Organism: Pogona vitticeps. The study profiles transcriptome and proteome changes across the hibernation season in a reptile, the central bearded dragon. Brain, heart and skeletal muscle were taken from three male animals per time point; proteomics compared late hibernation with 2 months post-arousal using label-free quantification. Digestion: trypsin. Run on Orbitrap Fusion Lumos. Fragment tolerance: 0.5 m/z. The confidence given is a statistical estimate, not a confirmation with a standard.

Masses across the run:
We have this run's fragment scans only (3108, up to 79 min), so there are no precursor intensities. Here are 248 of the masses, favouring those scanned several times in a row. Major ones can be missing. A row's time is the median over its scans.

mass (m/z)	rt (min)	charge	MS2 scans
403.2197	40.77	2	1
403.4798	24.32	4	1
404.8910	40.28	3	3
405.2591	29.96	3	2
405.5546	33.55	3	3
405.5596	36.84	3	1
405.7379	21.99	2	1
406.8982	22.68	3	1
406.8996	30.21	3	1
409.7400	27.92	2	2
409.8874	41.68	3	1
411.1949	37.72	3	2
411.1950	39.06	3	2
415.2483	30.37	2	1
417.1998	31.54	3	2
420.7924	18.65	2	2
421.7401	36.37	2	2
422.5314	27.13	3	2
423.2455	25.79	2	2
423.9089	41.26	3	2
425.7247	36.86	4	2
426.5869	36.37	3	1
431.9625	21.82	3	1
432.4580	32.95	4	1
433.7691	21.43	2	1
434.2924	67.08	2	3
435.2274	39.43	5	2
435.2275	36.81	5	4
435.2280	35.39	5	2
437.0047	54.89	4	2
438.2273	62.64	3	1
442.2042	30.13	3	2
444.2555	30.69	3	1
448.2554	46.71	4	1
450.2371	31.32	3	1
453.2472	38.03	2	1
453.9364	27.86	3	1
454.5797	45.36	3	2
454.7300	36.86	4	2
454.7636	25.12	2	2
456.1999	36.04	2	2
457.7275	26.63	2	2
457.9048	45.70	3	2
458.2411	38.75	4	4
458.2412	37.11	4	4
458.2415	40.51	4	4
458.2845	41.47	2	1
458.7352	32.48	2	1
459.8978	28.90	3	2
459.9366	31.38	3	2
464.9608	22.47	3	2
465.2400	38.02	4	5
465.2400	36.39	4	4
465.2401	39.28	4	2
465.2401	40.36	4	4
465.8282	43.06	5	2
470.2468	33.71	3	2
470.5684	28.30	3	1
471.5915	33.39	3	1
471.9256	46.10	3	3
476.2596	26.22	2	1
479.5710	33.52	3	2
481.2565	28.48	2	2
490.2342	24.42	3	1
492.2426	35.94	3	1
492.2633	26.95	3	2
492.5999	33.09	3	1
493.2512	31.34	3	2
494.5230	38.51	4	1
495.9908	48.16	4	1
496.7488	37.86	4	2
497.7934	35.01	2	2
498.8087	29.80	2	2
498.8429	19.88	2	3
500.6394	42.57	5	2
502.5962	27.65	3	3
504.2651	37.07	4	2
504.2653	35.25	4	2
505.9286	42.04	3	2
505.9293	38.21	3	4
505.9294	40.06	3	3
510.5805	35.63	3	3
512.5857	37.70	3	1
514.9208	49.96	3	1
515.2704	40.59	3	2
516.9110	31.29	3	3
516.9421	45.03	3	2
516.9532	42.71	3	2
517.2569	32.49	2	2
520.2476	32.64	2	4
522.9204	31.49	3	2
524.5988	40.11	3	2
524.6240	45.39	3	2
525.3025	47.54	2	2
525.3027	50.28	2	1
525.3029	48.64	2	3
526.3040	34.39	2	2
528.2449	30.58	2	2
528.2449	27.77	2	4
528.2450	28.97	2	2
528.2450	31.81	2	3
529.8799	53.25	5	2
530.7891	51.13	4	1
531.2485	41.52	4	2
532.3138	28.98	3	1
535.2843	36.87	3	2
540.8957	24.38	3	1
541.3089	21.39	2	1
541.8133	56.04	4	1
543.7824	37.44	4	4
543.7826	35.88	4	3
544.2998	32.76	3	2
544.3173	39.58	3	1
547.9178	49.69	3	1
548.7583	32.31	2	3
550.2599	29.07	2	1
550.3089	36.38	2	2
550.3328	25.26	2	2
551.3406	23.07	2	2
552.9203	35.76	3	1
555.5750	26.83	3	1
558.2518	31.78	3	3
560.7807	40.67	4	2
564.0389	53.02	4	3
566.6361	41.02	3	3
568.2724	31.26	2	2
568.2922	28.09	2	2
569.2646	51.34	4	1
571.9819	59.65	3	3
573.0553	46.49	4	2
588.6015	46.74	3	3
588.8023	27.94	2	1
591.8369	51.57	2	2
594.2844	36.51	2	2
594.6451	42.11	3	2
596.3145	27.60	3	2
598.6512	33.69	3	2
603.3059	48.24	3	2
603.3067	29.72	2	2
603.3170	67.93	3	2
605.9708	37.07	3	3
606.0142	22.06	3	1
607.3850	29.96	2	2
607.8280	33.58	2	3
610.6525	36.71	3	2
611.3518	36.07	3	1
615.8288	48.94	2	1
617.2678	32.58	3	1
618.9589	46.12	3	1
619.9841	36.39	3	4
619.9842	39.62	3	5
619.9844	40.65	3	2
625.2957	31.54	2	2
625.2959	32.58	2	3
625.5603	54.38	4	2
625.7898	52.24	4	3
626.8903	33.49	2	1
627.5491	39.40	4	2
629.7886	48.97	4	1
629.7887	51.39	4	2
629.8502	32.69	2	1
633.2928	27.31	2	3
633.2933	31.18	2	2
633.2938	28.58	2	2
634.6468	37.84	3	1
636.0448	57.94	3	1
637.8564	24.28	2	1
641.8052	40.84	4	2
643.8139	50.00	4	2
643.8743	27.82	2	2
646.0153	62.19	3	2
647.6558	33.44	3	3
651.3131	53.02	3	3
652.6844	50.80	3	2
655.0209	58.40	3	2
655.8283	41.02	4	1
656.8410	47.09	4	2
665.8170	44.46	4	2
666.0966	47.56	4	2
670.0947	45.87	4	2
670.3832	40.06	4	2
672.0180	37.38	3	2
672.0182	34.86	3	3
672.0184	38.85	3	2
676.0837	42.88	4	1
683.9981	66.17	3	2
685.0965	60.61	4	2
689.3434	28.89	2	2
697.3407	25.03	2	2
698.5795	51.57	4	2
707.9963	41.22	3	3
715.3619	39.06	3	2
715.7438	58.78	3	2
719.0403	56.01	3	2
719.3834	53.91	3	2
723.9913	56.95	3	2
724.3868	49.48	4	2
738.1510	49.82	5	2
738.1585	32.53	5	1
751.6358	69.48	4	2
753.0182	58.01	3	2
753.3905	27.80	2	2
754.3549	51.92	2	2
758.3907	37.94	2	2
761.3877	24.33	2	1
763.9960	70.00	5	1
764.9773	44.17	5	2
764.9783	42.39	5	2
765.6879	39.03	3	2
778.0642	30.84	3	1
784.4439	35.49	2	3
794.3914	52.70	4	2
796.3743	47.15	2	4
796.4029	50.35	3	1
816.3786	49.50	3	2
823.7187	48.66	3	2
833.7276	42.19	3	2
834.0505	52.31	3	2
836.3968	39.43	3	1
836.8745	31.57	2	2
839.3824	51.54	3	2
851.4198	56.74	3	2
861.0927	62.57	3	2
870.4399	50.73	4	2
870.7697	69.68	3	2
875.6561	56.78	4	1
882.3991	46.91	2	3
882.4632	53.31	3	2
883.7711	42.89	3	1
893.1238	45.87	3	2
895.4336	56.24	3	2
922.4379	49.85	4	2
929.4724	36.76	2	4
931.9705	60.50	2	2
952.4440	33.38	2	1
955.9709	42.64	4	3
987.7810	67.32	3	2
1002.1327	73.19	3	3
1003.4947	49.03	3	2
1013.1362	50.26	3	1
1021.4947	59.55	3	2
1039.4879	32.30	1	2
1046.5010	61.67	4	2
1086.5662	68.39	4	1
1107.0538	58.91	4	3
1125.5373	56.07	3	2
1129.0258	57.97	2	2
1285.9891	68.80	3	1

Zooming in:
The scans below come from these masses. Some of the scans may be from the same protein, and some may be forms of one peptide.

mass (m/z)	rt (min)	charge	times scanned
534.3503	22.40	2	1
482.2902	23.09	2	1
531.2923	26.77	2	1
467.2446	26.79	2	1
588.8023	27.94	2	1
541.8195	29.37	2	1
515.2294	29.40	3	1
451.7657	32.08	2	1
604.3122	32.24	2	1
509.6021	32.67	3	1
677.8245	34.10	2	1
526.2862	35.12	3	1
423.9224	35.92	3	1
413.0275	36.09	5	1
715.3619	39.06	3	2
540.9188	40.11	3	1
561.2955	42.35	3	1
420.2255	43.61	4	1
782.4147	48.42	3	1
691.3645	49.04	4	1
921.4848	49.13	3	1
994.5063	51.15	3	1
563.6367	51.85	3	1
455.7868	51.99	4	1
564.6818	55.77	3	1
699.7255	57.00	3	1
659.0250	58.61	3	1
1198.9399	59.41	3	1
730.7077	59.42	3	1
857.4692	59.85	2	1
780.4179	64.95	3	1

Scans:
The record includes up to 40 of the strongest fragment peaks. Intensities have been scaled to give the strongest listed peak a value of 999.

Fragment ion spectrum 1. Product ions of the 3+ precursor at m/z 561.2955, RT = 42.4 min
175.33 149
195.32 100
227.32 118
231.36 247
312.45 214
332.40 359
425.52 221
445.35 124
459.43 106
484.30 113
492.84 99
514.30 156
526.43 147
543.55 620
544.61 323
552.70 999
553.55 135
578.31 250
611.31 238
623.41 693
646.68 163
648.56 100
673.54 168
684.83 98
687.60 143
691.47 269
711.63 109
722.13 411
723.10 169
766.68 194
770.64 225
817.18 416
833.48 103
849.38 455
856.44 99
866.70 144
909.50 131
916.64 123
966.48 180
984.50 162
Assignment: AAPPPKATVPEPGYMR
Est. probability: 90%
From: Synaptopodin (SYNPO, A0A6J0UP34)
Peaks accounted for:
175.33 149 y1
195.32 100 none
227.32 118 none
231.36 247 none
312.45 214 y5(2+)
332.40 359 none
425.52 221 y7(2+)
445.35 124 none
459.43 106 none
484.30 113 none
492.84 99 none
514.30 156 y14(3+)
526.43 147 y4
543.55 620 none
544.61 323 none
552.70 999 none
553.55 135 none
578.31 250 none
611.31 238 none
623.41 693 y5
646.68 163 none
648.56 100 none
673.54 168 y12(2+)
684.83 98 none
687.60 143 none
691.47 269 none
711.63 109 none
722.13 411 y13(2+)
723.10 169 none
766.68 194 none
770.64 225 y14(2+)
817.18 416 none
833.48 103 b9
849.38 455 y7
856.44 99 none
866.70 144 none
909.50 131 none
916.64 123 none
966.48 180 none
984.50 162 none

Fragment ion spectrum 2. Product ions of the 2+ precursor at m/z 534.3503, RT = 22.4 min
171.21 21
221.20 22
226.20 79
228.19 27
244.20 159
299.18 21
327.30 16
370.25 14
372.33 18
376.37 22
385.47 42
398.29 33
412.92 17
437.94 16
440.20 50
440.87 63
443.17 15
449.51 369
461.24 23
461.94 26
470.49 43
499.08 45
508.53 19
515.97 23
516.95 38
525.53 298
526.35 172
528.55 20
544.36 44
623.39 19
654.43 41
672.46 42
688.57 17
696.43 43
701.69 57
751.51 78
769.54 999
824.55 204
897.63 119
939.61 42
Assignment: AVKPKTAKPK
Est. probability: 99%
From: Histone H1.4 (H1-4, A0A6J0T843)
Peaks accounted for:
171.21 21 b2
221.20 22 none
226.20 79 y2-H2O
228.19 27 none
244.20 159 y2
299.18 21 b3
327.30 16 none
370.25 14 none
372.33 18 y3
376.37 22 none
385.47 42 y7(2+)
398.29 33 none
412.92 17 none
437.94 16 none
440.20 50 none
440.87 63 none
443.17 15 none
449.51 369 y8(2+)
461.24 23 none
461.94 26 none
470.49 43 none
499.08 45 y9(2+)
508.53 19 none
515.97 23 none
516.95 38 none
525.53 298 precursor-H2O(2+)
526.35 172 none
528.55 20 none
544.36 44 y5
623.39 19 none
654.43 41 y6-H2O
672.46 42 y6
688.57 17 none
696.43 43 b7
701.69 57 none
751.51 78 y7-H2O
769.54 999 y7
824.55 204 b8
897.63 119 y8
939.61 42 none

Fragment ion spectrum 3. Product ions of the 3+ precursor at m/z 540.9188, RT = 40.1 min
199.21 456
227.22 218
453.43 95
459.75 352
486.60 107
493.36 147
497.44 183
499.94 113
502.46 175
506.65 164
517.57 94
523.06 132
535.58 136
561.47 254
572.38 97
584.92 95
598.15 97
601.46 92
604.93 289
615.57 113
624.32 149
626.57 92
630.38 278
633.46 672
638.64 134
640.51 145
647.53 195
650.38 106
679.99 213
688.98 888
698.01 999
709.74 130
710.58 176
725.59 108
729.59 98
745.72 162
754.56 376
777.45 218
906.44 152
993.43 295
Assignment: ILEGSGASEFHC[Carbamidomethyl]SAR
Est. probability: 99%
From: Copper homeostasis protein cutC homolog (CUTC, A0A6J0UKU3)
Peaks accounted for:
199.21 456 a2
227.22 218 b2
453.43 95 none
459.75 352 none
486.60 107 none
493.36 147 y4
497.44 183 y8(2+)
499.94 113 none
502.46 175 none
506.65 164 none
517.57 94 none
523.06 132 none
535.58 136 none
561.47 254 y10(2+)
572.38 97 none
584.92 95 none
598.15 97 none
601.46 92 none
604.93 289 y11(2+)
615.57 113 none
624.32 149 y12-H2O(2+)
626.57 92 none
630.38 278 y5
633.46 672 y12(2+)
638.64 134 none
640.51 145 none
647.53 195 none
650.38 106 none
679.99 213 none
688.98 888 none
698.01 999 y13(2+)
709.74 130 none
710.58 176 none
725.59 108 none
729.59 98 none
745.72 162 none
754.56 376 y14(2+)
777.45 218 y6
906.44 152 y7
993.43 295 y8

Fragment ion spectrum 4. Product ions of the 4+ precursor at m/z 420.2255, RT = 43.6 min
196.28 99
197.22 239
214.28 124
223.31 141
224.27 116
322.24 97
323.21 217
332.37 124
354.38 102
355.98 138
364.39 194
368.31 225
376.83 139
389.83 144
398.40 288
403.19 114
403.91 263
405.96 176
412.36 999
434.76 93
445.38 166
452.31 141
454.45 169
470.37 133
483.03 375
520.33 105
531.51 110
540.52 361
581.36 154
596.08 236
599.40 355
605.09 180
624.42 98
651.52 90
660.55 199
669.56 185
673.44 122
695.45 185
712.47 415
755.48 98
Assignment: QIVEEDGPHLDLGKK
Est. probability: 99%
From: Myozenin-3 (MYOZ3, A0A6J0UYA4)
Peaks accounted for:
196.28 99 none
197.22 239 none
214.28 124 none
223.31 141 y4(2+)
224.27 116 none
322.24 97 none
323.21 217 b3-H2O
332.37 124 y3
354.38 102 none
355.98 138 none
364.39 194 none
368.31 225 none
376.83 139 none
389.83 144 none
398.40 288 none
403.19 114 none
403.91 263 none
405.96 176 y7(2+)
412.36 999 none
434.76 93 b8(2+)
445.38 166 y4
452.31 141 b4-H2O
454.45 169 y8(2+)
470.37 133 b4
483.03 375 y9(2+)
520.33 105 none
531.51 110 none
540.52 361 y10(2+)
581.36 154 b5-H2O
596.08 236 none
599.40 355 b5
605.09 180 y11(2+)
624.42 98 none
651.52 90 none
660.55 199 none
669.56 185 y12(2+)
673.44 122 y6
695.45 185 none
712.47 415 none
755.48 98 none

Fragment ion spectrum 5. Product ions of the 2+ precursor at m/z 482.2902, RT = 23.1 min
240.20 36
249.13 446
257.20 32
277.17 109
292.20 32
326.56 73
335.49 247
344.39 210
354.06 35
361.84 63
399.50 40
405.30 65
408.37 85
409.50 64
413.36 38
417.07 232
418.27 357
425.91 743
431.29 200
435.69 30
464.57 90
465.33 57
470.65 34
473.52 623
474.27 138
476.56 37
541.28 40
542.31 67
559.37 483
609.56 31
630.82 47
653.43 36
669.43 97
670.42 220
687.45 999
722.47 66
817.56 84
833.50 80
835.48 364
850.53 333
Assignment: LYQKRQK
Est. probability: 99%
From: Myozenin-3 (MYOZ3, A0A6J0UYA4)
Peaks accounted for:
240.20 36 none
249.13 446 a2
257.20 32 y2-H2O
277.17 109 b2
292.20 32 none
326.56 73 none
335.49 247 none
344.39 210 y5(2+)
354.06 35 none
361.84 63 none
399.50 40 none
405.30 65 b3
408.37 85 none
409.50 64 none
413.36 38 y3-H2O
417.07 232 none
418.27 357 none
425.91 743 y6(2+)
431.29 200 y3
435.69 30 none
464.57 90 none
465.33 57 none
470.65 34 none
473.52 623 precursor-H2O(2+)
474.27 138 precursor-NH3(2+)
476.56 37 none
541.28 40 none
542.31 67 y4-NH3
559.37 483 y4
609.56 31 none
630.82 47 none
653.43 36 none
669.43 97 y5-H2O
670.42 220 y5-NH3
687.45 999 y5
722.47 66 none
817.56 84 b6
833.50 80 y6-NH3
835.48 364 none
850.53 333 y6

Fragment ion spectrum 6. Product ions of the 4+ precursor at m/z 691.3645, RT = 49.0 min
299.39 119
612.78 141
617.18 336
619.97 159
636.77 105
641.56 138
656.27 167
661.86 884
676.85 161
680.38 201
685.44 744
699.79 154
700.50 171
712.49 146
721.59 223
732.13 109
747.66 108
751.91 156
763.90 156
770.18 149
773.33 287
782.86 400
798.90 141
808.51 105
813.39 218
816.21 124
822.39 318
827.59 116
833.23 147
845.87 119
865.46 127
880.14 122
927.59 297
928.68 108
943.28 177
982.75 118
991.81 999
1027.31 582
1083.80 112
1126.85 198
Assignment: ALNPNSIAPGYNGPLKEVPHEKFNR
Est. probability: 90%
From: Myozenin-3 (MYOZ3, A0A6J0UYA4)
Peaks accounted for:
299.39 119 b6(2+) or b3
612.78 141 none
617.18 336 none
619.97 159 none
636.77 105 none
641.56 138 none
656.27 167 none
661.86 884 none
676.85 161 none
680.38 201 none
685.44 744 y18(3+)
699.79 154 none
700.50 171 none
712.49 146 none
721.59 223 none
732.13 109 none
747.66 108 y12(2+)
751.91 156 y20(3+)
763.90 156 none
770.18 149 none
773.33 287 none
782.86 400 none
798.90 141 none
808.51 105 none
813.39 218 y6-NH3
816.21 124 none
822.39 318 y22(3+)
827.59 116 none
833.23 147 y14(2+)
845.87 119 none
865.46 127 none
880.14 122 none
927.59 297 y7
928.68 108 y7+i
943.28 177 y16(2+)
982.75 118 y17-H2O(2+)
991.81 999 y17(2+)
1027.31 582 y18(2+)
1083.80 112 y19(2+)
1126.85 198 none

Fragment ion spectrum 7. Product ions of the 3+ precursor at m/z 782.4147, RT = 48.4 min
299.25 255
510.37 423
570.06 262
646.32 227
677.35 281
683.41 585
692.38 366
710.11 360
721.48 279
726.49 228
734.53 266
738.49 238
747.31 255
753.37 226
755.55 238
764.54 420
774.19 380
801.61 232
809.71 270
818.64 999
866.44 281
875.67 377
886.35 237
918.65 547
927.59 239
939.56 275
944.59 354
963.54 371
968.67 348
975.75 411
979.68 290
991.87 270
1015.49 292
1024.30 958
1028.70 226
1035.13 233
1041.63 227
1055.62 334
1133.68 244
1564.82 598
Relative to scan 6, the neutral mass is about 417.21 Da lighter. Shifted by that mass, divided by the ion's charge: that scan's y16(2+) to 734.53 (y13(2+) here), y18(2+) to 818.64 (y15(2+) here), y22(3+) to 683.41 (y19(3+) here).
Assignment: ALNPNSIAPGYNGPLKEVPHEK
Est. probability: 99%
From: Myozenin-3 (MYOZ3, A0A6J0UYA4)
Peaks accounted for:
299.25 255 b3
510.37 423 y4 or b5
570.06 262 none
646.32 227 none
677.35 281 none
683.41 585 y19(3+)
692.38 366 b7-H2O
710.11 360 none
721.48 279 y6-NH3 or y20(3+)
726.49 228 none
734.53 266 y13(2+)
738.49 238 y6
747.31 255 none
753.37 226 none
755.55 238 none
764.54 420 none
774.19 380 none
801.61 232 none
809.71 270 y15-H2O(2+)
818.64 999 y15(2+)
866.44 281 y7
875.67 377 none
886.35 237 none
918.65 547 y17(2+) or b18(2+)
927.59 239 none
939.56 275 none
944.59 354 none
963.54 371 none
968.67 348 none
975.75 411 y18(2+)
979.68 290 y8
991.87 270 none
1015.49 292 y19-H2O(2+) or y19-NH3(2+)
1024.30 958 y19(2+)
1028.70 226 none
1035.13 233 none
1041.63 227 none
1055.62 334 none
1133.68 244 y10
1564.82 598 y14

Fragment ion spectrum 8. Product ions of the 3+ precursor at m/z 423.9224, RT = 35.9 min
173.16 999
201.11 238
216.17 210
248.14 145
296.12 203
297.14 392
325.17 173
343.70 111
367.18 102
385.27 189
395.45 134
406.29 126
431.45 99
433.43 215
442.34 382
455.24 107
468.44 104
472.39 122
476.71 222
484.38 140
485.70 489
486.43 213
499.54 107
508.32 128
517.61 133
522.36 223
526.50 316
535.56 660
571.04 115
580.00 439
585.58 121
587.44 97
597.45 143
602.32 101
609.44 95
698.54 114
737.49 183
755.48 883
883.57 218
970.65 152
Assignment: SLVSKGTLVHTK
Est. probability: 99%
From: Histone H1.4 (H1-4, A0A6J0T843)
Peaks accounted for:
173.16 999 a2
201.11 238 b2
216.17 210 none
248.14 145 y2
296.12 203 none
297.14 392 none
325.17 173 none
343.70 111 none
367.18 102 none
385.27 189 y3
395.45 134 none
406.29 126 none
431.45 99 none
433.43 215 y8-H2O(2+)
442.34 382 y8(2+)
455.24 107 none
468.44 104 none
472.39 122 none
476.71 222 none
484.38 140 y4
485.70 489 y9(2+)
486.43 213 none
499.54 107 none
508.32 128 none
517.61 133 none
522.36 223 none
526.50 316 y10-H2O(2+)
535.56 660 y10(2+)
571.04 115 none
580.00 439 none
585.58 121 none
587.44 97 none
597.45 143 y5
602.32 101 none
609.44 95 none
698.54 114 y6
737.49 183 y7-H2O
755.48 883 y7
883.57 218 y8
970.65 152 y9

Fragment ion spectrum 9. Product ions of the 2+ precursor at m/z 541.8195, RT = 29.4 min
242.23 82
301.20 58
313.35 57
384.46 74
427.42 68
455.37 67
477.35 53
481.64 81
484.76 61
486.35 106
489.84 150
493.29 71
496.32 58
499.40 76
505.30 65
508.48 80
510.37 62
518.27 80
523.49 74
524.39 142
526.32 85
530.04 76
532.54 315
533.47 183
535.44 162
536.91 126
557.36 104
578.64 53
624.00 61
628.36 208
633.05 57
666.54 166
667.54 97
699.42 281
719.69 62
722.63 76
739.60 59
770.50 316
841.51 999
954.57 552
Assignment: KLAAAAAGQGPK
Est. probability: 99%
From: Protein phosphatase inhibitor 2 isoform X1 (PPP1R2, A0ABM5G4E9)
Peaks accounted for:
242.23 82 b2
301.20 58 y3
313.35 57 b3
384.46 74 none
427.42 68 a5
455.37 67 b5
477.35 53 none
481.64 81 none
484.76 61 none
486.35 106 y5
489.84 150 none
493.29 71 none
496.32 58 none
499.40 76 none
505.30 65 none
508.48 80 b6-H2O
510.37 62 none
518.27 80 none
523.49 74 none
524.39 142 none
526.32 85 b6
530.04 76 none
532.54 315 precursor-H2O(2+)
533.47 183 none
535.44 162 none
536.91 126 none
557.36 104 y6
578.64 53 none
624.00 61 none
628.36 208 y7
633.05 57 none
666.54 166 none
667.54 97 none
699.42 281 y8
719.69 62 none
722.63 76 none
739.60 59 none
770.50 316 y9
841.51 999 y10
954.57 552 y11

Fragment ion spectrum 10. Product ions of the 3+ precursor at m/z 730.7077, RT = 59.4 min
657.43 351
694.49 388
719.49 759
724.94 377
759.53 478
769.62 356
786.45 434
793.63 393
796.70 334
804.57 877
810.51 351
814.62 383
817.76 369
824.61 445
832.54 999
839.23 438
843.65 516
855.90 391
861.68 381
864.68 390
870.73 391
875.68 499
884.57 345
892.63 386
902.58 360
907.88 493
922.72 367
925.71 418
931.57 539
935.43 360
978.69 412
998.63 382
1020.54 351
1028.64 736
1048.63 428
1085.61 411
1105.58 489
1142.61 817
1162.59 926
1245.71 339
Assignment: SFNRTPTPFGGPVLNDAFPR
Est. probability: 99%
From: Myozenin-3 (MYOZ3, A0A6J0UYA4)
Peaks accounted for:
657.43 351 none
694.49 388 none
719.49 759 y6
724.94 377 precursor-H2O(3+)
759.53 478 none
769.62 356 none
786.45 434 none
793.63 393 none
796.70 334 none
804.57 877 b7
810.51 351 none
814.62 383 none
817.76 369 none
824.61 445 none
832.54 999 y7
839.23 438 none
843.65 516 y16(2+)
855.90 391 none
861.68 381 none
864.68 390 none
870.73 391 none
875.68 499 none
884.57 345 none
892.63 386 none
902.58 360 none
907.88 493 none
922.72 367 none
925.71 418 none
931.57 539 y8
935.43 360 none
978.69 412 y18(2+)
998.63 382 none
1020.54 351 none
1028.64 736 y9
1048.63 428 b9
1085.61 411 y10
1105.58 489 b10
1142.61 817 y11
1162.59 926 b11
1245.71 339 none

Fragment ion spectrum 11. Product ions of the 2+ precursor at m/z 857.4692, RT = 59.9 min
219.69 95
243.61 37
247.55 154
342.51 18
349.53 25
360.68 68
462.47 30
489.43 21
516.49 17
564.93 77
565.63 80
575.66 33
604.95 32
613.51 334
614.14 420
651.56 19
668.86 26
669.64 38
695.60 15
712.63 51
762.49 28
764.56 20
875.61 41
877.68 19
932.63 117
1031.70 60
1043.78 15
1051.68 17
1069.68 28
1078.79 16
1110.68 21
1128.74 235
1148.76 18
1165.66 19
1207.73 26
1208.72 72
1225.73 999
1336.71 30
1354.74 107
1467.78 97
Assignment: FVLEPPVGYHLISSR
Est. probability: 99%
From: Myozenin-3 (MYOZ3, A0A6J0UYA4)
Peaks accounted for:
219.69 95 none
243.61 37 none
247.55 154 b2
342.51 18 none
349.53 25 y3
360.68 68 none
462.47 30 y4
489.43 21 b4
516.49 17 none
564.93 77 y10(2+)
565.63 80 none
575.66 33 y5
604.95 32 none
613.51 334 y11(2+)
614.14 420 none
651.56 19 none
668.86 26 none
669.64 38 none
695.60 15 none
712.63 51 y6
762.49 28 none
764.56 20 b7-H2O
875.61 41 y7
877.68 19 none
932.63 117 y8
1031.70 60 y9
1043.78 15 none
1051.68 17 none
1069.68 28 none
1078.79 16 none
1110.68 21 y10-H2O
1128.74 235 y10
1148.76 18 none
1165.66 19 none
1207.73 26 y11-H2O
1208.72 72 y11-NH3
1225.73 999 y11
1336.71 30 y12-H2O
1354.74 107 y12
1467.78 97 y13

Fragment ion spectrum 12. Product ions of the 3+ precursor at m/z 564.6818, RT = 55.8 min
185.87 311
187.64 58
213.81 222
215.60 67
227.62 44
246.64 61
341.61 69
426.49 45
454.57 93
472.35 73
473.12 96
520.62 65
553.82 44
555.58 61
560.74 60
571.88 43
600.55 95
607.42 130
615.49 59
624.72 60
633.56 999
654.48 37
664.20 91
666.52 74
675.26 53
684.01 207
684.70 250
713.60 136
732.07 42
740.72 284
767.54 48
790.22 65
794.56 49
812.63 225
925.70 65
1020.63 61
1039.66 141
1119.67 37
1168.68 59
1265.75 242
Assignment: IVITPENIVLKPEVK
Est. probability: 99%
From: Muscle-restricted coiled-coil protein (CAVIN4, A0A6J0TWU3)
Peaks accounted for:
185.87 311 none
187.64 58 none
213.81 222 none
215.60 67 none
227.62 44 none
246.64 61 none
341.61 69 none
426.49 45 none
454.57 93 y8-H2O(2+)
472.35 73 y4
473.12 96 none
520.62 65 y9(2+)
553.82 44 none
555.58 61 none
560.74 60 none
571.88 43 none
600.55 95 y5
607.42 130 none
615.49 59 none
624.72 60 none
633.56 999 y11(2+)
654.48 37 none
664.20 91 none
666.52 74 none
675.26 53 none
684.01 207 y12(2+)
684.70 250 none
713.60 136 y6
732.07 42 none
740.72 284 y13(2+)
767.54 48 b7
790.22 65 y14(2+)
794.56 49 y7-H2O
812.63 225 y7
925.70 65 y8
1020.63 61 none
1039.66 141 y9
1119.67 37 none
1168.68 59 y10
1265.75 242 y11

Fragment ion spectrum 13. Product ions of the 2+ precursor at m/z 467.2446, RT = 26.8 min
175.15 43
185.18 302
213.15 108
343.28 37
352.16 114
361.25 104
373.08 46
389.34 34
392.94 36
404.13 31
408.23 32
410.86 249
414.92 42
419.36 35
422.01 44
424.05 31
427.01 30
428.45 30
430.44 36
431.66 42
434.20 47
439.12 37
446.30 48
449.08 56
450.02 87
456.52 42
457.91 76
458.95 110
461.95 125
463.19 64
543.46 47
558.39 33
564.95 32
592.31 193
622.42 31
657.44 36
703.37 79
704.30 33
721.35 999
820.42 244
Assignment: LVEEC[Carbamidomethyl]KR
Est. probability: 98%
From: Vesicle-associated membrane protein-associated protein A (VAPA, A0A6J0TKX1)
Peaks accounted for:
175.15 43 y1
185.18 302 a2
213.15 108 b2
343.28 37 none
352.16 114 y5-H2O(2+)
361.25 104 y5(2+)
373.08 46 none
389.34 34 none
392.94 36 none
404.13 31 none
408.23 32 none
410.86 249 y6(2+)
414.92 42 none
419.36 35 none
422.01 44 none
424.05 31 none
427.01 30 none
428.45 30 none
430.44 36 none
431.66 42 none
434.20 47 none
439.12 37 none
446.30 48 y3-NH3
449.08 56 none
450.02 87 none
456.52 42 none
457.91 76 none
458.95 110 none
461.95 125 none
463.19 64 none
543.46 47 none
558.39 33 none
564.95 32 none
592.31 193 y4
622.42 31 none
657.44 36 none
703.37 79 y5-H2O
704.30 33 none
721.35 999 y5
820.42 244 y6

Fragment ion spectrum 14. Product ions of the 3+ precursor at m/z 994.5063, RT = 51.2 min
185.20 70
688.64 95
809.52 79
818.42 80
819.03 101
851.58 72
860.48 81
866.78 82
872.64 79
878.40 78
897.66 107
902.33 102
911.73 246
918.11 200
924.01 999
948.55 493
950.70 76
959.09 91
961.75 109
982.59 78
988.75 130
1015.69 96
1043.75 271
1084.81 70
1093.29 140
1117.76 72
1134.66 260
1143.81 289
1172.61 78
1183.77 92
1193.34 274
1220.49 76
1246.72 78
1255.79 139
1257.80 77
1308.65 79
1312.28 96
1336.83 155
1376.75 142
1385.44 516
Assignment: VLPGTEVTVGHEEEQGGKWPYAGTAGAIK
Est. probability: 90%
From: Glutamine amidotransferase-like class 1 domain-containing protein 3, mitochondrial (GATD3, A0ABM5FY16)
Peaks accounted for:
185.20 70 a2
688.64 95 y8
809.52 79 none
818.42 80 none
819.03 101 none
851.58 72 y9
860.48 81 b17(2+)
866.78 82 none
872.64 79 y25(3+)
878.40 78 b9-H2O
897.66 107 none
902.33 102 none
911.73 246 none
918.11 200 none
924.01 999 y27(3+)
948.55 493 y10
950.70 76 none
959.09 91 none
961.75 109 y28(3+)
982.59 78 none
988.75 130 precursor-H2O(3+)
1015.69 96 none
1043.75 271 y20(2+)
1084.81 70 none
1093.29 140 y21(2+)
1117.76 72 y11-NH3
1134.66 260 y11
1143.81 289 y22(2+)
1172.61 78 none
1183.77 92 none
1193.34 274 y23(2+)
1220.49 76 none
1246.72 78 none
1255.79 139 none
1257.80 77 y24(2+)
1308.65 79 none
1312.28 96 none
1336.83 155 y26(2+)
1376.75 142 y14
1385.44 516 y27(2+)

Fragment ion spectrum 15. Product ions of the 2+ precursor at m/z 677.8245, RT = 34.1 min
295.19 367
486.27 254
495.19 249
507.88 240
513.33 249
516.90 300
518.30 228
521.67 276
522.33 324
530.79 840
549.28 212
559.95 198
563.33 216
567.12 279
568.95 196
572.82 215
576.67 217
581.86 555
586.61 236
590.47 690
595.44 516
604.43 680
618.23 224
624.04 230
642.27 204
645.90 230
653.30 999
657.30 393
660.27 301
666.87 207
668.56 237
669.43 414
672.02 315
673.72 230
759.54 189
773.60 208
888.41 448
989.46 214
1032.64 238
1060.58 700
Assignment: C[Carbamidomethyl]VRKSQETAFE
Est. probability: 99%
From: Ubiquitin-conjugating enzyme E2 G1 (UBE2G1, A0A6J0VAZ9)
Peaks accounted for:
295.19 367 y2
486.27 254 none
495.19 249 none
507.88 240 none
513.33 249 none
516.90 300 none
518.30 228 none
521.67 276 none
522.33 324 none
530.79 840 b9(2+)
549.28 212 none
559.95 198 none
563.33 216 none
567.12 279 none
568.95 196 none
572.82 215 none
576.67 217 none
581.86 555 none
586.61 236 none
590.47 690 none
595.44 516 none
604.43 680 b10(2+)
618.23 224 none
624.04 230 none
642.27 204 none
645.90 230 none
653.30 999 none
657.30 393 none
660.27 301 none
666.87 207 none
668.56 237 none
669.43 414 none
672.02 315 none
673.72 230 none
759.54 189 b6
773.60 208 none
888.41 448 b7
989.46 214 b8
1032.64 238 none
1060.58 700 b9

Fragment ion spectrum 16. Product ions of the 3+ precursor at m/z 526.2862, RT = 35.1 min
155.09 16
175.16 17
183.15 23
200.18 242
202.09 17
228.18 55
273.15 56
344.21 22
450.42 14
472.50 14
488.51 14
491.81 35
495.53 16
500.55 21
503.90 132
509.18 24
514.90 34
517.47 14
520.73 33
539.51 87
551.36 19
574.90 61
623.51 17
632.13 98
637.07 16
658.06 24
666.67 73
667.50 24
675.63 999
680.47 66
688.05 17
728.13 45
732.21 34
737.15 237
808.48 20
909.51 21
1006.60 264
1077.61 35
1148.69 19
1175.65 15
Assignment: NISNAAPTKETFKR
Est. probability: 99%
From: Muscle-restricted coiled-coil protein (CAVIN4, A0A6J0TWU3)
Peaks accounted for:
155.09 16 none
175.16 17 y1
183.15 23 none
200.18 242 a2
202.09 17 none
228.18 55 b2
273.15 56 none
344.21 22 none
450.42 14 none
472.50 14 none
488.51 14 none
491.81 35 none
495.53 16 none
500.55 21 none
503.90 132 y8(2+)
509.18 24 none
514.90 34 none
517.47 14 none
520.73 33 none
539.51 87 y9(2+)
551.36 19 y4
574.90 61 y10(2+)
623.51 17 none
632.13 98 y11(2+)
637.07 16 none
658.06 24 none
666.67 73 none
667.50 24 none
675.63 999 y12(2+)
680.47 66 y5
688.05 17 none
728.13 45 none
732.21 34 y13(2+)
737.15 237 none
808.48 20 y6
909.51 21 y7
1006.60 264 y8
1077.61 35 y9
1148.69 19 y10
1175.65 15 none

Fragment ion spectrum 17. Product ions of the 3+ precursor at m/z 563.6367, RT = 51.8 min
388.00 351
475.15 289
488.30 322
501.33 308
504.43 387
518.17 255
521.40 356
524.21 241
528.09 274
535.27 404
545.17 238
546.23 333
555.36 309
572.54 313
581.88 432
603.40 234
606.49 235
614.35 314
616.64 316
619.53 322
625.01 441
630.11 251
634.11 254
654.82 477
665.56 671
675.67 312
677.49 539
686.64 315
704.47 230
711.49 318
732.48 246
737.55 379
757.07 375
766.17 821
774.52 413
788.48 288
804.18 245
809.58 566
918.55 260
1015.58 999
Assignment: ASGTNDKPGSPLYILR
Est. probability: 99%
From: Multifunctional fusion protein (ALDH4A1, A0A6J0SVU2)
Peaks accounted for:
388.00 351 none
475.15 289 none
488.30 322 none
501.33 308 none
504.43 387 none
518.17 255 a6
521.40 356 none
524.21 241 none
528.09 274 b6-H2O
535.27 404 none
545.17 238 none
546.23 333 b6
555.36 309 none
572.54 313 y10(2+)
581.88 432 none
603.40 234 none
606.49 235 none
614.35 314 none
616.64 316 none
619.53 322 none
625.01 441 none
630.11 251 y11(2+)
634.11 254 none
654.82 477 none
665.56 671 none
675.67 312 none
677.49 539 y5
686.64 315 none
704.47 230 none
711.49 318 none
732.48 246 none
737.55 379 y13(2+)
757.07 375 none
766.17 821 y14(2+)
774.52 413 y6
788.48 288 none
804.18 245 none
809.58 566 y15(2+)
918.55 260 y8
1015.58 999 y9

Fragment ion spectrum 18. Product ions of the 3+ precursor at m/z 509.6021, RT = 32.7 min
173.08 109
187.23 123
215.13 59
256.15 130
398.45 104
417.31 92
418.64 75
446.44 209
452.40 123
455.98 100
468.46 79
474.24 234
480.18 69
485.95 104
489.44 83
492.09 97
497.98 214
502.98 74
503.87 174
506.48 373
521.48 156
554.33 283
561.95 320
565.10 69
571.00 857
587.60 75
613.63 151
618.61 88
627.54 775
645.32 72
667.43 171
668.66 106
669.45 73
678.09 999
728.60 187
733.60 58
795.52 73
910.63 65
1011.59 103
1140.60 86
Assignment: ATTLETDKIHQNR
Est. probability: 99%
From: Muscle-restricted coiled-coil protein (CAVIN4, A0A6J0TWU3)
Peaks accounted for:
173.08 109 b2
187.23 123 none
215.13 59 none
256.15 130 b3-H2O
398.45 104 y6(2+)
417.31 92 y3
418.64 75 y10(3+)
446.44 209 none
452.40 123 y11(3+)
455.98 100 y7(2+)
468.46 79 none
474.24 234 none
480.18 69 none
485.95 104 y12(3+)
489.44 83 none
492.09 97 none
497.98 214 none
502.98 74 none
503.87 174 precursor-H2O(3+)
506.48 373 y8(2+)
521.48 156 none
554.33 283 y4
561.95 320 y9-H2O(2+)
565.10 69 none
571.00 857 y9(2+)
587.60 75 none
613.63 151 none
618.61 88 y10-H2O(2+)
627.54 775 y10(2+)
645.32 72 none
667.43 171 y5
668.66 106 none
669.45 73 none
678.09 999 y11(2+)
728.60 187 y12(2+)
733.60 58 none
795.52 73 y6
910.63 65 y7
1011.59 103 y8
1140.60 86 y9

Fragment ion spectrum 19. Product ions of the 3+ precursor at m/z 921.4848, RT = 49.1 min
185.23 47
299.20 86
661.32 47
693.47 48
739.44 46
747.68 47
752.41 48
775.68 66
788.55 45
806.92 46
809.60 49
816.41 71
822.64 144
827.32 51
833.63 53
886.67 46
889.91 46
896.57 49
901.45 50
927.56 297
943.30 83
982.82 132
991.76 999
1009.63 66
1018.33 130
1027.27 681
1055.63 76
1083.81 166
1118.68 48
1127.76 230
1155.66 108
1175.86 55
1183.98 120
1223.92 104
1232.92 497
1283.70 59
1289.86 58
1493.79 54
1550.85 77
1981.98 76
Same neutral mass as scan 6, at another charge and at about the same time. Recurring here: scan 6's y7, y12(2+), y16(2+), y17(2+), y18(2+) and y19(2+).
Assignment: ALNPNSIAPGYNGPLKEVPHEKFNR
Est. probability: 99%
From: Myozenin-3 (MYOZ3, A0A6J0UYA4)
Peaks accounted for:
185.23 47 b2
299.20 86 b3
661.32 47 y17(3+)
693.47 48 y5
739.44 46 none
747.68 47 y12(2+)
752.41 48 none
775.68 66 none
788.55 45 none
806.92 46 none
809.60 49 none
816.41 71 none
822.64 144 none
827.32 51 none
833.63 53 none
886.67 46 none
889.91 46 none
896.57 49 none
901.45 50 none
927.56 297 y7
943.30 83 y16(2+)
982.82 132 y17-H2O(2+)
991.76 999 y17(2+)
1009.63 66 y8-NH3
1018.33 130 y18-H2O(2+)
1027.27 681 y18(2+)
1055.63 76 none
1083.81 166 y19(2+)
1118.68 48 none
1127.76 230 none
1155.66 108 y9
1175.86 55 none
1183.98 120 y21(2+)
1223.92 104 y22-H2O(2+)
1232.92 497 y22(2+)
1283.70 59 y10
1289.86 58 y23(2+)
1493.79 54 y12
1550.85 77 y13
1981.98 76 y17

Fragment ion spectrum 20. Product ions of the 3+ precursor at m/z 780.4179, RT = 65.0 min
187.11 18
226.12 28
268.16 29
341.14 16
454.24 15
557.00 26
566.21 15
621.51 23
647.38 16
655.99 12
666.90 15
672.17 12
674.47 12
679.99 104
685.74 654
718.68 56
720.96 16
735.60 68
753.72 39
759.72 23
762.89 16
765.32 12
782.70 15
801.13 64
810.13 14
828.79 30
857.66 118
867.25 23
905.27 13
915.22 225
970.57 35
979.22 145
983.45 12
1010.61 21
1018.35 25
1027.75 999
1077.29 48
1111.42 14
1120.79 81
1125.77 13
Assignment: VSVPQDLMVEELSLPINRGSR
Est. probability: 99%
From: Myozenin-3 (MYOZ3, A0A6J0UYA4)
Peaks accounted for:
187.11 18 none
226.12 28 none
268.16 29 b3-H2O
341.14 16 none
454.24 15 none
557.00 26 y10(2+)
566.21 15 none
621.51 23 y11(2+)
647.38 16 none
655.99 12 none
666.90 15 none
672.17 12 none
674.47 12 none
679.99 104 none
685.74 654 y12(2+) or y18(3+)
718.68 56 y19(3+)
720.96 16 none
735.60 68 y13(2+)
753.72 39 none
759.72 23 none
762.89 16 none
765.32 12 none
782.70 15 none
801.13 64 y14(2+)
810.13 14 none
828.79 30 none
857.66 118 y15(2+)
867.25 23 b16-H2O(2+)
905.27 13 none
915.22 225 y16(2+)
970.57 35 none
979.22 145 y17(2+)
983.45 12 none
1010.61 21 none
1018.35 25 none
1027.75 999 y18(2+)
1077.29 48 y19(2+)
1111.42 14 none
1120.79 81 y20(2+)
1125.77 13 none

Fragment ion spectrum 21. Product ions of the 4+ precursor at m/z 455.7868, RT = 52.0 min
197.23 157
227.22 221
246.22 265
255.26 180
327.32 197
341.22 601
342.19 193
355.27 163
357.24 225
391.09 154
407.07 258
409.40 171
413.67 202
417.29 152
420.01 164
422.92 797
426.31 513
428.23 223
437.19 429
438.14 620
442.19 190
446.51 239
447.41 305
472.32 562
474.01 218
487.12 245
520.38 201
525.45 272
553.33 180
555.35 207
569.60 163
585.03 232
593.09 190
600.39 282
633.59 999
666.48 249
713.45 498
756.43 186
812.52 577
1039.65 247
Against scan 12, the neutral mass is about 128.09 Da heavier. The peaks in common include scan 12's y4, y5, y6, y7, y9, y9(2+) and y11(2+).
Assignment: KIVITPENIVLKPEVK
Est. probability: 99%
From: Muscle-restricted coiled-coil protein (CAVIN4, A0A6J0TWU3)
Peaks accounted for:
197.23 157 none
227.22 221 none
246.22 265 y2
255.26 180 none
327.32 197 none
341.22 601 b3
342.19 193 none
355.27 163 none
357.24 225 y3-H2O or y6(2+)
391.09 154 none
407.07 258 none
409.40 171 none
413.67 202 none
417.29 152 none
420.01 164 none
422.92 797 y11(3+)
426.31 513 a4
428.23 223 none
437.19 429 none
438.14 620 none
442.19 190 none
446.51 239 none
447.41 305 none
472.32 562 y4
474.01 218 none
487.12 245 none
520.38 201 y9(2+)
525.45 272 none
553.33 180 none
555.35 207 b5
569.60 163 none
585.03 232 y10(2+)
593.09 190 none
600.39 282 y5
633.59 999 y11(2+)
666.48 249 none
713.45 498 y6
756.43 186 none
812.52 577 y7
1039.65 247 y9

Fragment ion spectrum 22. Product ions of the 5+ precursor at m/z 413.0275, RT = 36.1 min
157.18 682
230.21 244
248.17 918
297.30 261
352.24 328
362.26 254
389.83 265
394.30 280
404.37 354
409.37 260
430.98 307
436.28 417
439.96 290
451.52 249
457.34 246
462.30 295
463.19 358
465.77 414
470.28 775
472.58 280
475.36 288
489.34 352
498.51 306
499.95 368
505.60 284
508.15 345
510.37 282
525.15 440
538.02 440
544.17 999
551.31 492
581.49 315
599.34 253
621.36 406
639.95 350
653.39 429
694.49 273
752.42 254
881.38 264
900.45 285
Assignment: ALGGKHQIKEVTEAHVDTK
Est. probability: 90%
From: Glutamine amidotransferase-like class 1 domain-containing protein 3, mitochondrial (GATD3, A0ABM5FY16)
Peaks accounted for:
157.18 682 a2
230.21 244 y2-H2O
248.17 918 y2
297.30 261 none
352.24 328 none
362.26 254 none
389.83 265 none
394.30 280 none
404.37 354 none
409.37 260 none
430.98 307 none
436.28 417 none
439.96 290 none
451.52 249 none
457.34 246 y12(3+)
462.30 295 y4
463.19 358 none
465.77 414 none
470.28 775 none
472.58 280 none
475.36 288 none
489.34 352 none
498.51 306 none
499.95 368 y13(3+) or y9(2+)
505.60 284 none
508.15 345 none
510.37 282 none
525.15 440 none
538.02 440 none
544.17 999 none
551.31 492 none
581.49 315 b11(2+)
599.34 253 y5
621.36 406 none
639.95 350 none
653.39 429 none
694.49 273 none
752.42 254 none
881.38 264 none
900.45 285 y8

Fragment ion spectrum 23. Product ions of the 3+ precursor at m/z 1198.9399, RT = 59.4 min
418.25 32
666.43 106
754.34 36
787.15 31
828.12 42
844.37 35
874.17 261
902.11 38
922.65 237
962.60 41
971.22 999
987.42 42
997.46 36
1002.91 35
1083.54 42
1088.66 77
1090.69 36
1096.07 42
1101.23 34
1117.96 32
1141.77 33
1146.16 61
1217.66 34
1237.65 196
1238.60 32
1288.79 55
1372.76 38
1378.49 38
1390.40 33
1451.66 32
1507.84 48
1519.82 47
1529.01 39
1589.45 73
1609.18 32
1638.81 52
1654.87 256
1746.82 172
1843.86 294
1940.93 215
Assignment: TSQTPPAANKSPVVEFPPPPTYAETFSSPPPVTR
Est. probability: 90%
From: Synaptopodin (SYNPO, A0A6J0UP34)
Peaks accounted for:
418.25 32 b4
666.43 106 y6
754.34 36 b8
787.15 31 none
828.12 42 b16(2+)
844.37 35 none
874.17 261 y16(2+)
902.11 38 none
922.65 237 y17(2+)
962.60 41 none
971.22 999 y18(2+)
987.42 42 y9
997.46 36 none
1002.91 35 none
1083.54 42 b11
1088.66 77 y10
1090.69 36 none
1096.07 42 none
1101.23 34 none
1117.96 32 none
1141.77 33 none
1146.16 61 none
1217.66 34 y11
1237.65 196 none
1238.60 32 none
1288.79 55 y12
1372.76 38 none
1378.49 38 none
1390.40 33 none
1451.66 32 y13
1507.84 48 b15
1519.82 47 none
1529.01 39 none
1589.45 73 y30(2+)
1609.18 32 none
1638.81 52 none
1654.87 256 b16
1746.82 172 y16
1843.86 294 y17
1940.93 215 y18

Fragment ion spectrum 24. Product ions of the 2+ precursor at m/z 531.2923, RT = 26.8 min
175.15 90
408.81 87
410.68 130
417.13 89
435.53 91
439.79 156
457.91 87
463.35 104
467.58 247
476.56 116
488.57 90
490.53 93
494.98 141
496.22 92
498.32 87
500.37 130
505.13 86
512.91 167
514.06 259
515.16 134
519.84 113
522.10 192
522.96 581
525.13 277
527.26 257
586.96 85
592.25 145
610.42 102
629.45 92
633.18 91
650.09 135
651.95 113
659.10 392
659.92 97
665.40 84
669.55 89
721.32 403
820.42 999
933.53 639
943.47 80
Relative to scan 13, the neutral mass is about 128.10 Da heavier. Shared peaks include scan 13's y1, y4, y5, y6 and y6(2+).
Assignment: KLVEEC[Carbamidomethyl]KR
Est. probability: 95%
From: Vesicle-associated membrane protein-associated protein A (VAPA, A0A6J0TKX1)
Peaks accounted for:
175.15 90 y1
408.81 87 none
410.68 130 y6(2+)
417.13 89 none
435.53 91 none
439.79 156 none
457.91 87 none
463.35 104 y3
467.58 247 none
476.56 116 none
488.57 90 none
490.53 93 none
494.98 141 none
496.22 92 none
498.32 87 none
500.37 130 none
505.13 86 none
512.91 167 none
514.06 259 none
515.16 134 none
519.84 113 none
522.10 192 none
522.96 581 none
525.13 277 none
527.26 257 none
586.96 85 none
592.25 145 y4
610.42 102 none
629.45 92 none
633.18 91 none
650.09 135 none
651.95 113 none
659.10 392 none
659.92 97 none
665.40 84 none
669.55 89 none
721.32 403 y5
820.42 999 y6
933.53 639 y7
943.47 80 none

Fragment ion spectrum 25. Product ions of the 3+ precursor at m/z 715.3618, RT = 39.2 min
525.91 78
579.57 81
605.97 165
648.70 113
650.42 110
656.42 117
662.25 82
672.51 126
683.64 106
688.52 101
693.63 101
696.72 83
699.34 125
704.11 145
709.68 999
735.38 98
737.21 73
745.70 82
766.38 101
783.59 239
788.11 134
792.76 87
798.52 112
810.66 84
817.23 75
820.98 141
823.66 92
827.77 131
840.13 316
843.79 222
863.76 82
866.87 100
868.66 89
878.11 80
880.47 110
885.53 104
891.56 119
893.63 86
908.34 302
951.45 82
Assignment: no confident match

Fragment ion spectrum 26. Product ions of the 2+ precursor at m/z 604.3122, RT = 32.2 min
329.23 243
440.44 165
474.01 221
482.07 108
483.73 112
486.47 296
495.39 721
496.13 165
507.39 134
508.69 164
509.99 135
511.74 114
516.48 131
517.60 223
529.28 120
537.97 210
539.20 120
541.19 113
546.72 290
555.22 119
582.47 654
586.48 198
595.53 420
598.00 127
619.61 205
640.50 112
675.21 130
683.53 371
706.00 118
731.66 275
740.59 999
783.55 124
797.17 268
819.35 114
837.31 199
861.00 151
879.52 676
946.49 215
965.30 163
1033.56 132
Assignment: TARPFGTQSSR
Est. probability: 90%
From: Synaptopodin (SYNPO, A0A6J0UP34)
Peaks accounted for:
329.23 243 b3
440.44 165 y8(2+)
474.01 221 none
482.07 108 none
483.73 112 none
486.47 296 none
495.39 721 none
496.13 165 none
507.39 134 none
508.69 164 none
509.99 135 none
511.74 114 none
516.48 131 none
517.60 223 none
529.28 120 none
537.97 210 none
539.20 120 none
541.19 113 none
546.72 290 none
555.22 119 b5-H2O
582.47 654 none
586.48 198 none
595.53 420 precursor-H2O(2+)
598.00 127 none
619.61 205 none
640.50 112 none
675.21 130 none
683.53 371 none
706.00 118 none
731.66 275 none
740.59 999 none
783.55 124 none
797.17 268 none
819.35 114 none
837.31 199 none
861.00 151 none
879.52 676 y8
946.49 215 b9
965.30 163 none
1033.56 132 b10

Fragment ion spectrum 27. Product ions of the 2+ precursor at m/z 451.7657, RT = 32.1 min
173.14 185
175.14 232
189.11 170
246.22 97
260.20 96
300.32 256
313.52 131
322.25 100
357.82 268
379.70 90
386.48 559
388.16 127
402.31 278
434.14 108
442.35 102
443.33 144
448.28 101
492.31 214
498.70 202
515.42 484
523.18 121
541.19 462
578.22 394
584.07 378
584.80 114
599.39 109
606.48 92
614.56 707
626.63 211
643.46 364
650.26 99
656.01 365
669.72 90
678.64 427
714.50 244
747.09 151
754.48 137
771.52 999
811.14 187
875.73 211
Assignment: MGAQIVKR
Est. probability: 99%
From: Ankyrin-1 isoform X1 (ANK1, A0A6J0SM25)
Peaks accounted for:
173.14 185 none
175.14 232 y1
189.11 170 b2
246.22 97 none
260.20 96 b3
300.32 256 none
313.52 131 none
322.25 100 y5(2+)
357.82 268 y6(2+)
379.70 90 none
386.48 559 y7(2+)
388.16 127 b4
402.31 278 y3
434.14 108 none
442.35 102 none
443.33 144 none
448.28 101 none
492.31 214 none
498.70 202 none
515.42 484 y4
523.18 121 none
541.19 462 none
578.22 394 none
584.07 378 none
584.80 114 none
599.39 109 none
606.48 92 none
614.56 707 none
626.63 211 none
643.46 364 y5
650.26 99 none
656.01 365 none
669.72 90 none
678.64 427 none
714.50 244 y6
747.09 151 none
754.48 137 y7-NH3
771.52 999 y7
811.14 187 none
875.73 211 none

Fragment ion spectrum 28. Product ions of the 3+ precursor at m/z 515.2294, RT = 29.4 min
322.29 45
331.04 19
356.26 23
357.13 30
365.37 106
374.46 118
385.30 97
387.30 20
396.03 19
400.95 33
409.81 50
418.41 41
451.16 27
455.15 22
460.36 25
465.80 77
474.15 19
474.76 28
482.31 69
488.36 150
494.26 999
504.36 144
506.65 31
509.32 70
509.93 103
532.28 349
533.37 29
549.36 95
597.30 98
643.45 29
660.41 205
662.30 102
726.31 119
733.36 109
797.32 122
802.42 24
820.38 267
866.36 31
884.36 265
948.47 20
Assignment: HSC[Carbamidomethyl]PDTDSHRFGK
Est. probability: 25%
From: carnitine O-palmitoyltransferase (CPT1A, A0A6J0STR0), if the peptide is right
Peaks accounted for:
322.29 45 none
331.04 19 none
356.26 23 none
357.13 30 none
365.37 106 none
374.46 118 none
385.30 97 b3
387.30 20 none
396.03 19 none
400.95 33 none
409.81 50 none
418.41 41 none
451.16 27 none
455.15 22 none
460.36 25 none
465.80 77 none
474.15 19 none
474.76 28 none
482.31 69 b4
488.36 150 none
494.26 999 none
504.36 144 none
506.65 31 none
509.32 70 none
509.93 103 none
532.28 349 none
533.37 29 none
549.36 95 none
597.30 98 b5 or b10(2+)
643.45 29 none
660.41 205 y11(2+)
662.30 102 none
726.31 119 none
733.36 109 none
797.32 122 none
802.42 24 none
820.38 267 none
866.36 31 none
884.36 265 none
948.47 20 none

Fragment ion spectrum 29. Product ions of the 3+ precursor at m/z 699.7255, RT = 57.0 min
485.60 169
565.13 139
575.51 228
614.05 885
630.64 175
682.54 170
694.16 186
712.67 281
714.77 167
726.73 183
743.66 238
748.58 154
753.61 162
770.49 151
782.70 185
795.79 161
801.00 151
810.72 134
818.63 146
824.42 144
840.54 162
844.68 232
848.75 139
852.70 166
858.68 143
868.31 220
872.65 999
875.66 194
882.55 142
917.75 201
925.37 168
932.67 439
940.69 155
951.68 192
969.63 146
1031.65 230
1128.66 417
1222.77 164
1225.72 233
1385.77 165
Relative to scan 11, this peptide measures about 383.23 Da heavier. The peaks in common include scan 11's y5, y6, y7, y8, y9, y10, y10(2+) and y11. Shifted by that mass: scan 11's b2 to 630.64 (b5 here), b4 to 872.65 (b7 here).
Assignment: VQRFVLEPPVGYHLISSR
Est. probability: 99%
From: Myozenin-3 (MYOZ3, A0A6J0UYA4)
Peaks accounted for:
485.60 169 b8(2+)
565.13 139 y10(2+)
575.51 228 y5
614.05 885 none
630.64 175 b5
682.54 170 none
694.16 186 none
712.67 281 y6
714.77 167 none
726.73 183 none
743.66 238 b6
748.58 154 none
753.61 162 none
770.49 151 none
782.70 185 none
795.79 161 none
801.00 151 none
810.72 134 none
818.63 146 b14(2+)
824.42 144 none
840.54 162 none
844.68 232 a7
848.75 139 y15-H2O(2+)
852.70 166 none
858.68 143 y7-NH3
868.31 220 none
872.65 999 b7
875.66 194 y7
882.55 142 none
917.75 201 none
925.37 168 none
932.67 439 y8
940.69 155 none
951.68 192 b8-H2O
969.63 146 b8
1031.65 230 y9
1128.66 417 y10
1222.77 164 b11
1225.72 233 y11
1385.77 165 b12

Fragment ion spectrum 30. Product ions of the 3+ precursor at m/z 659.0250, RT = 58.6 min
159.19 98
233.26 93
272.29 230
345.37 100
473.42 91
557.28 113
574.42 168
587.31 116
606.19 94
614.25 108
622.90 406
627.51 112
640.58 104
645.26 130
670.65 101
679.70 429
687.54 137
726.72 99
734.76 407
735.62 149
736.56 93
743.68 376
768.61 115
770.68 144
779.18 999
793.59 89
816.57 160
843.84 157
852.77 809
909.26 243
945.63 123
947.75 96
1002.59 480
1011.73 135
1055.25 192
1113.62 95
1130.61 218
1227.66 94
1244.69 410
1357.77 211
Assignment: SALFAQLNQGEEITKGLR
Est. probability: 99%
From: Adenylyl cyclase-associated protein (CAP2, A0A6J0V8N1)
Peaks accounted for:
159.19 98 b2
233.26 93 none
272.29 230 b3
345.37 100 y3
473.42 91 y4
557.28 113 none
574.42 168 y5
587.31 116 none
606.19 94 none
614.25 108 none
622.90 406 y11(2+)
627.51 112 none
640.58 104 none
645.26 130 b12(2+)
670.65 101 none
679.70 429 y12(2+)
687.54 137 y6
726.72 99 none
734.76 407 none
735.62 149 none
736.56 93 none
743.68 376 y13(2+)
768.61 115 none
770.68 144 none
779.18 999 y14(2+)
793.59 89 none
816.57 160 y7
843.84 157 none
852.77 809 y15(2+)
909.26 243 y16(2+)
945.63 123 y8
947.75 96 none
1002.59 480 y9
1011.73 135 none
1055.25 192 none
1113.62 95 y10-NH3
1130.61 218 y10
1227.66 94 y11-NH3
1244.69 410 y11
1357.77 211 y12

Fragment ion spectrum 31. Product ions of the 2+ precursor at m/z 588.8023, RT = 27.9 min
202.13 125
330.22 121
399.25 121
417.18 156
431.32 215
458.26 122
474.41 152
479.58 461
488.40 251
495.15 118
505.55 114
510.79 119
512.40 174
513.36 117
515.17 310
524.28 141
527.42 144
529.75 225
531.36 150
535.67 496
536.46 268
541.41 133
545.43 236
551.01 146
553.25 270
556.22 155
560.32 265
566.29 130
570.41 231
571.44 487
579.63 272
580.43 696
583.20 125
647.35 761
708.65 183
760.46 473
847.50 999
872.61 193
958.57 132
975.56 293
Assignment: SNQSLSEARGK
Est. probability: 99%
From: Synaptopodin (SYNPO, A0A6J0UP34)
Peaks accounted for:
202.13 125 b2
330.22 121 b3
399.25 121 b4-H2O
417.18 156 b4
431.32 215 y4
458.26 122 none
474.41 152 none
479.58 461 none
488.40 251 y9(2+)
495.15 118 none
505.55 114 none
510.79 119 none
512.40 174 none
513.36 117 none
515.17 310 none
524.28 141 none
527.42 144 none
529.75 225 none
531.36 150 none
535.67 496 none
536.46 268 none
541.41 133 none
545.43 236 y10(2+)
551.01 146 none
553.25 270 none
556.22 155 none
560.32 265 y5
566.29 130 none
570.41 231 none
571.44 487 none
579.63 272 none
580.43 696 none
583.20 125 none
647.35 761 y6
708.65 183 none
760.46 473 y7
847.50 999 y8
872.61 193 none
958.57 132 y9-NH3
975.56 293 y9

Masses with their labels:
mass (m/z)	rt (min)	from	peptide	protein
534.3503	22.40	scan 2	AVKPKTAKPK	H1-4
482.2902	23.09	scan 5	LYQKRQK	MYOZ3
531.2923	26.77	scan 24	KLVEEC[Carbamidomethyl]KR	VAPA
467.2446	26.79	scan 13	LVEEC[Carbamidomethyl]KR	VAPA
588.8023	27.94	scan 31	SNQSLSEARGK	SYNPO
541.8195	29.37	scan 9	KLAAAAAGQGPK	PPP1R2
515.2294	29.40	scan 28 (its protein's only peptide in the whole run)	HSC[Carbamidomethyl]PDTDSHRFGK (only a guess)	CPT1A, if the peptide is right (rests on one peptide)
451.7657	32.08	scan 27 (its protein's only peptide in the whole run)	MGAQIVKR	ANK1 (rests on one peptide)
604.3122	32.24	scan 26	TARPFGTQSSR	SYNPO
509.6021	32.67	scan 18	ATTLETDKIHQNR	CAVIN4
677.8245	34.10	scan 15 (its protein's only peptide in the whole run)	C[Carbamidomethyl]VRKSQETAFE	UBE2G1 (rests on one peptide)
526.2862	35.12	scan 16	NISNAAPTKETFKR	CAVIN4
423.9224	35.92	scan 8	SLVSKGTLVHTK	H1-4
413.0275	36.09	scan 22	ALGGKHQIKEVTEAHVDTK	GATD3
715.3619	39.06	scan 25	unknown	-
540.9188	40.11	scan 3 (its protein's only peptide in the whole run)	ILEGSGASEFHC[Carbamidomethyl]SAR	CUTC (rests on one peptide)
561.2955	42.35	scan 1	AAPPPKATVPEPGYMR	SYNPO
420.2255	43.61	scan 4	QIVEEDGPHLDLGKK	MYOZ3
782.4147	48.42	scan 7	ALNPNSIAPGYNGPLKEVPHEK	MYOZ3
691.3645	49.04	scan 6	ALNPNSIAPGYNGPLKEVPHEKFNR	MYOZ3
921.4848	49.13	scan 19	ALNPNSIAPGYNGPLKEVPHEKFNR	MYOZ3
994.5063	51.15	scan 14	VLPGTEVTVGHEEEQGGKWPYAGTAGAIK	GATD3
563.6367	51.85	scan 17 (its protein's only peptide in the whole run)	ASGTNDKPGSPLYILR	ALDH4A1 (rests on one peptide)
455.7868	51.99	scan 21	KIVITPENIVLKPEVK	CAVIN4
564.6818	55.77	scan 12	IVITPENIVLKPEVK	CAVIN4
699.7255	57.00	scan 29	VQRFVLEPPVGYHLISSR	MYOZ3
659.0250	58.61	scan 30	SALFAQLNQGEEITKGLR	CAP2
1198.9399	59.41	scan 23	TSQTPPAANKSPVVEFPPPPTYAETFSSPPPVTR	SYNPO
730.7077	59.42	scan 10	SFNRTPTPFGGPVLNDAFPR	MYOZ3
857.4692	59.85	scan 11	FVLEPPVGYHLISSR	MYOZ3
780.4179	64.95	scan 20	VSVPQDLMVEELSLPINRGSR	MYOZ3

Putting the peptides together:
- Scans 1, 23, 26 and 31: 4 peptides of Synaptopodin (SYNPO, A0A6J0UP34). These scans cover residues 496-540, 724-734 and 849-864 of its 1297 residues.
- Scans 2 and 8: 2 peptides of Histone H1.4 (H1-4, A0A6J0T843). These scans cover residues 88-99 and 189-198 of its 215 residues.
- Scans 4, 5, 6, 7, 10, 11, 19, 20 and 29: 8 peptides of Myozenin-3 (MYOZ3, A0A6J0UYA4). These scans cover residues 23-65, 67-84, 147-171 and 213-232 of its 272 residues.
- Scans 12, 16, 18 and 21: 4 peptides of Muscle-restricted coiled-coil protein (CAVIN4, A0A6J0TWU3). These scans cover residues 5-17, 247-260 and 323-338 of its 366 residues.
- Scans 13 and 24: 2 peptides of Vesicle-associated membrane protein-associated protein A (VAPA, A0A6J0TKX1). These scans cover residues 174-181 of its 248 residues.
- Scans 14 and 22: 2 peptides of Glutamine amidotransferase-like class 1 domain-containing protein 3, mitochondrial (GATD3, A0ABM5FY16). These scans cover residues 184-231 of its 266 residues.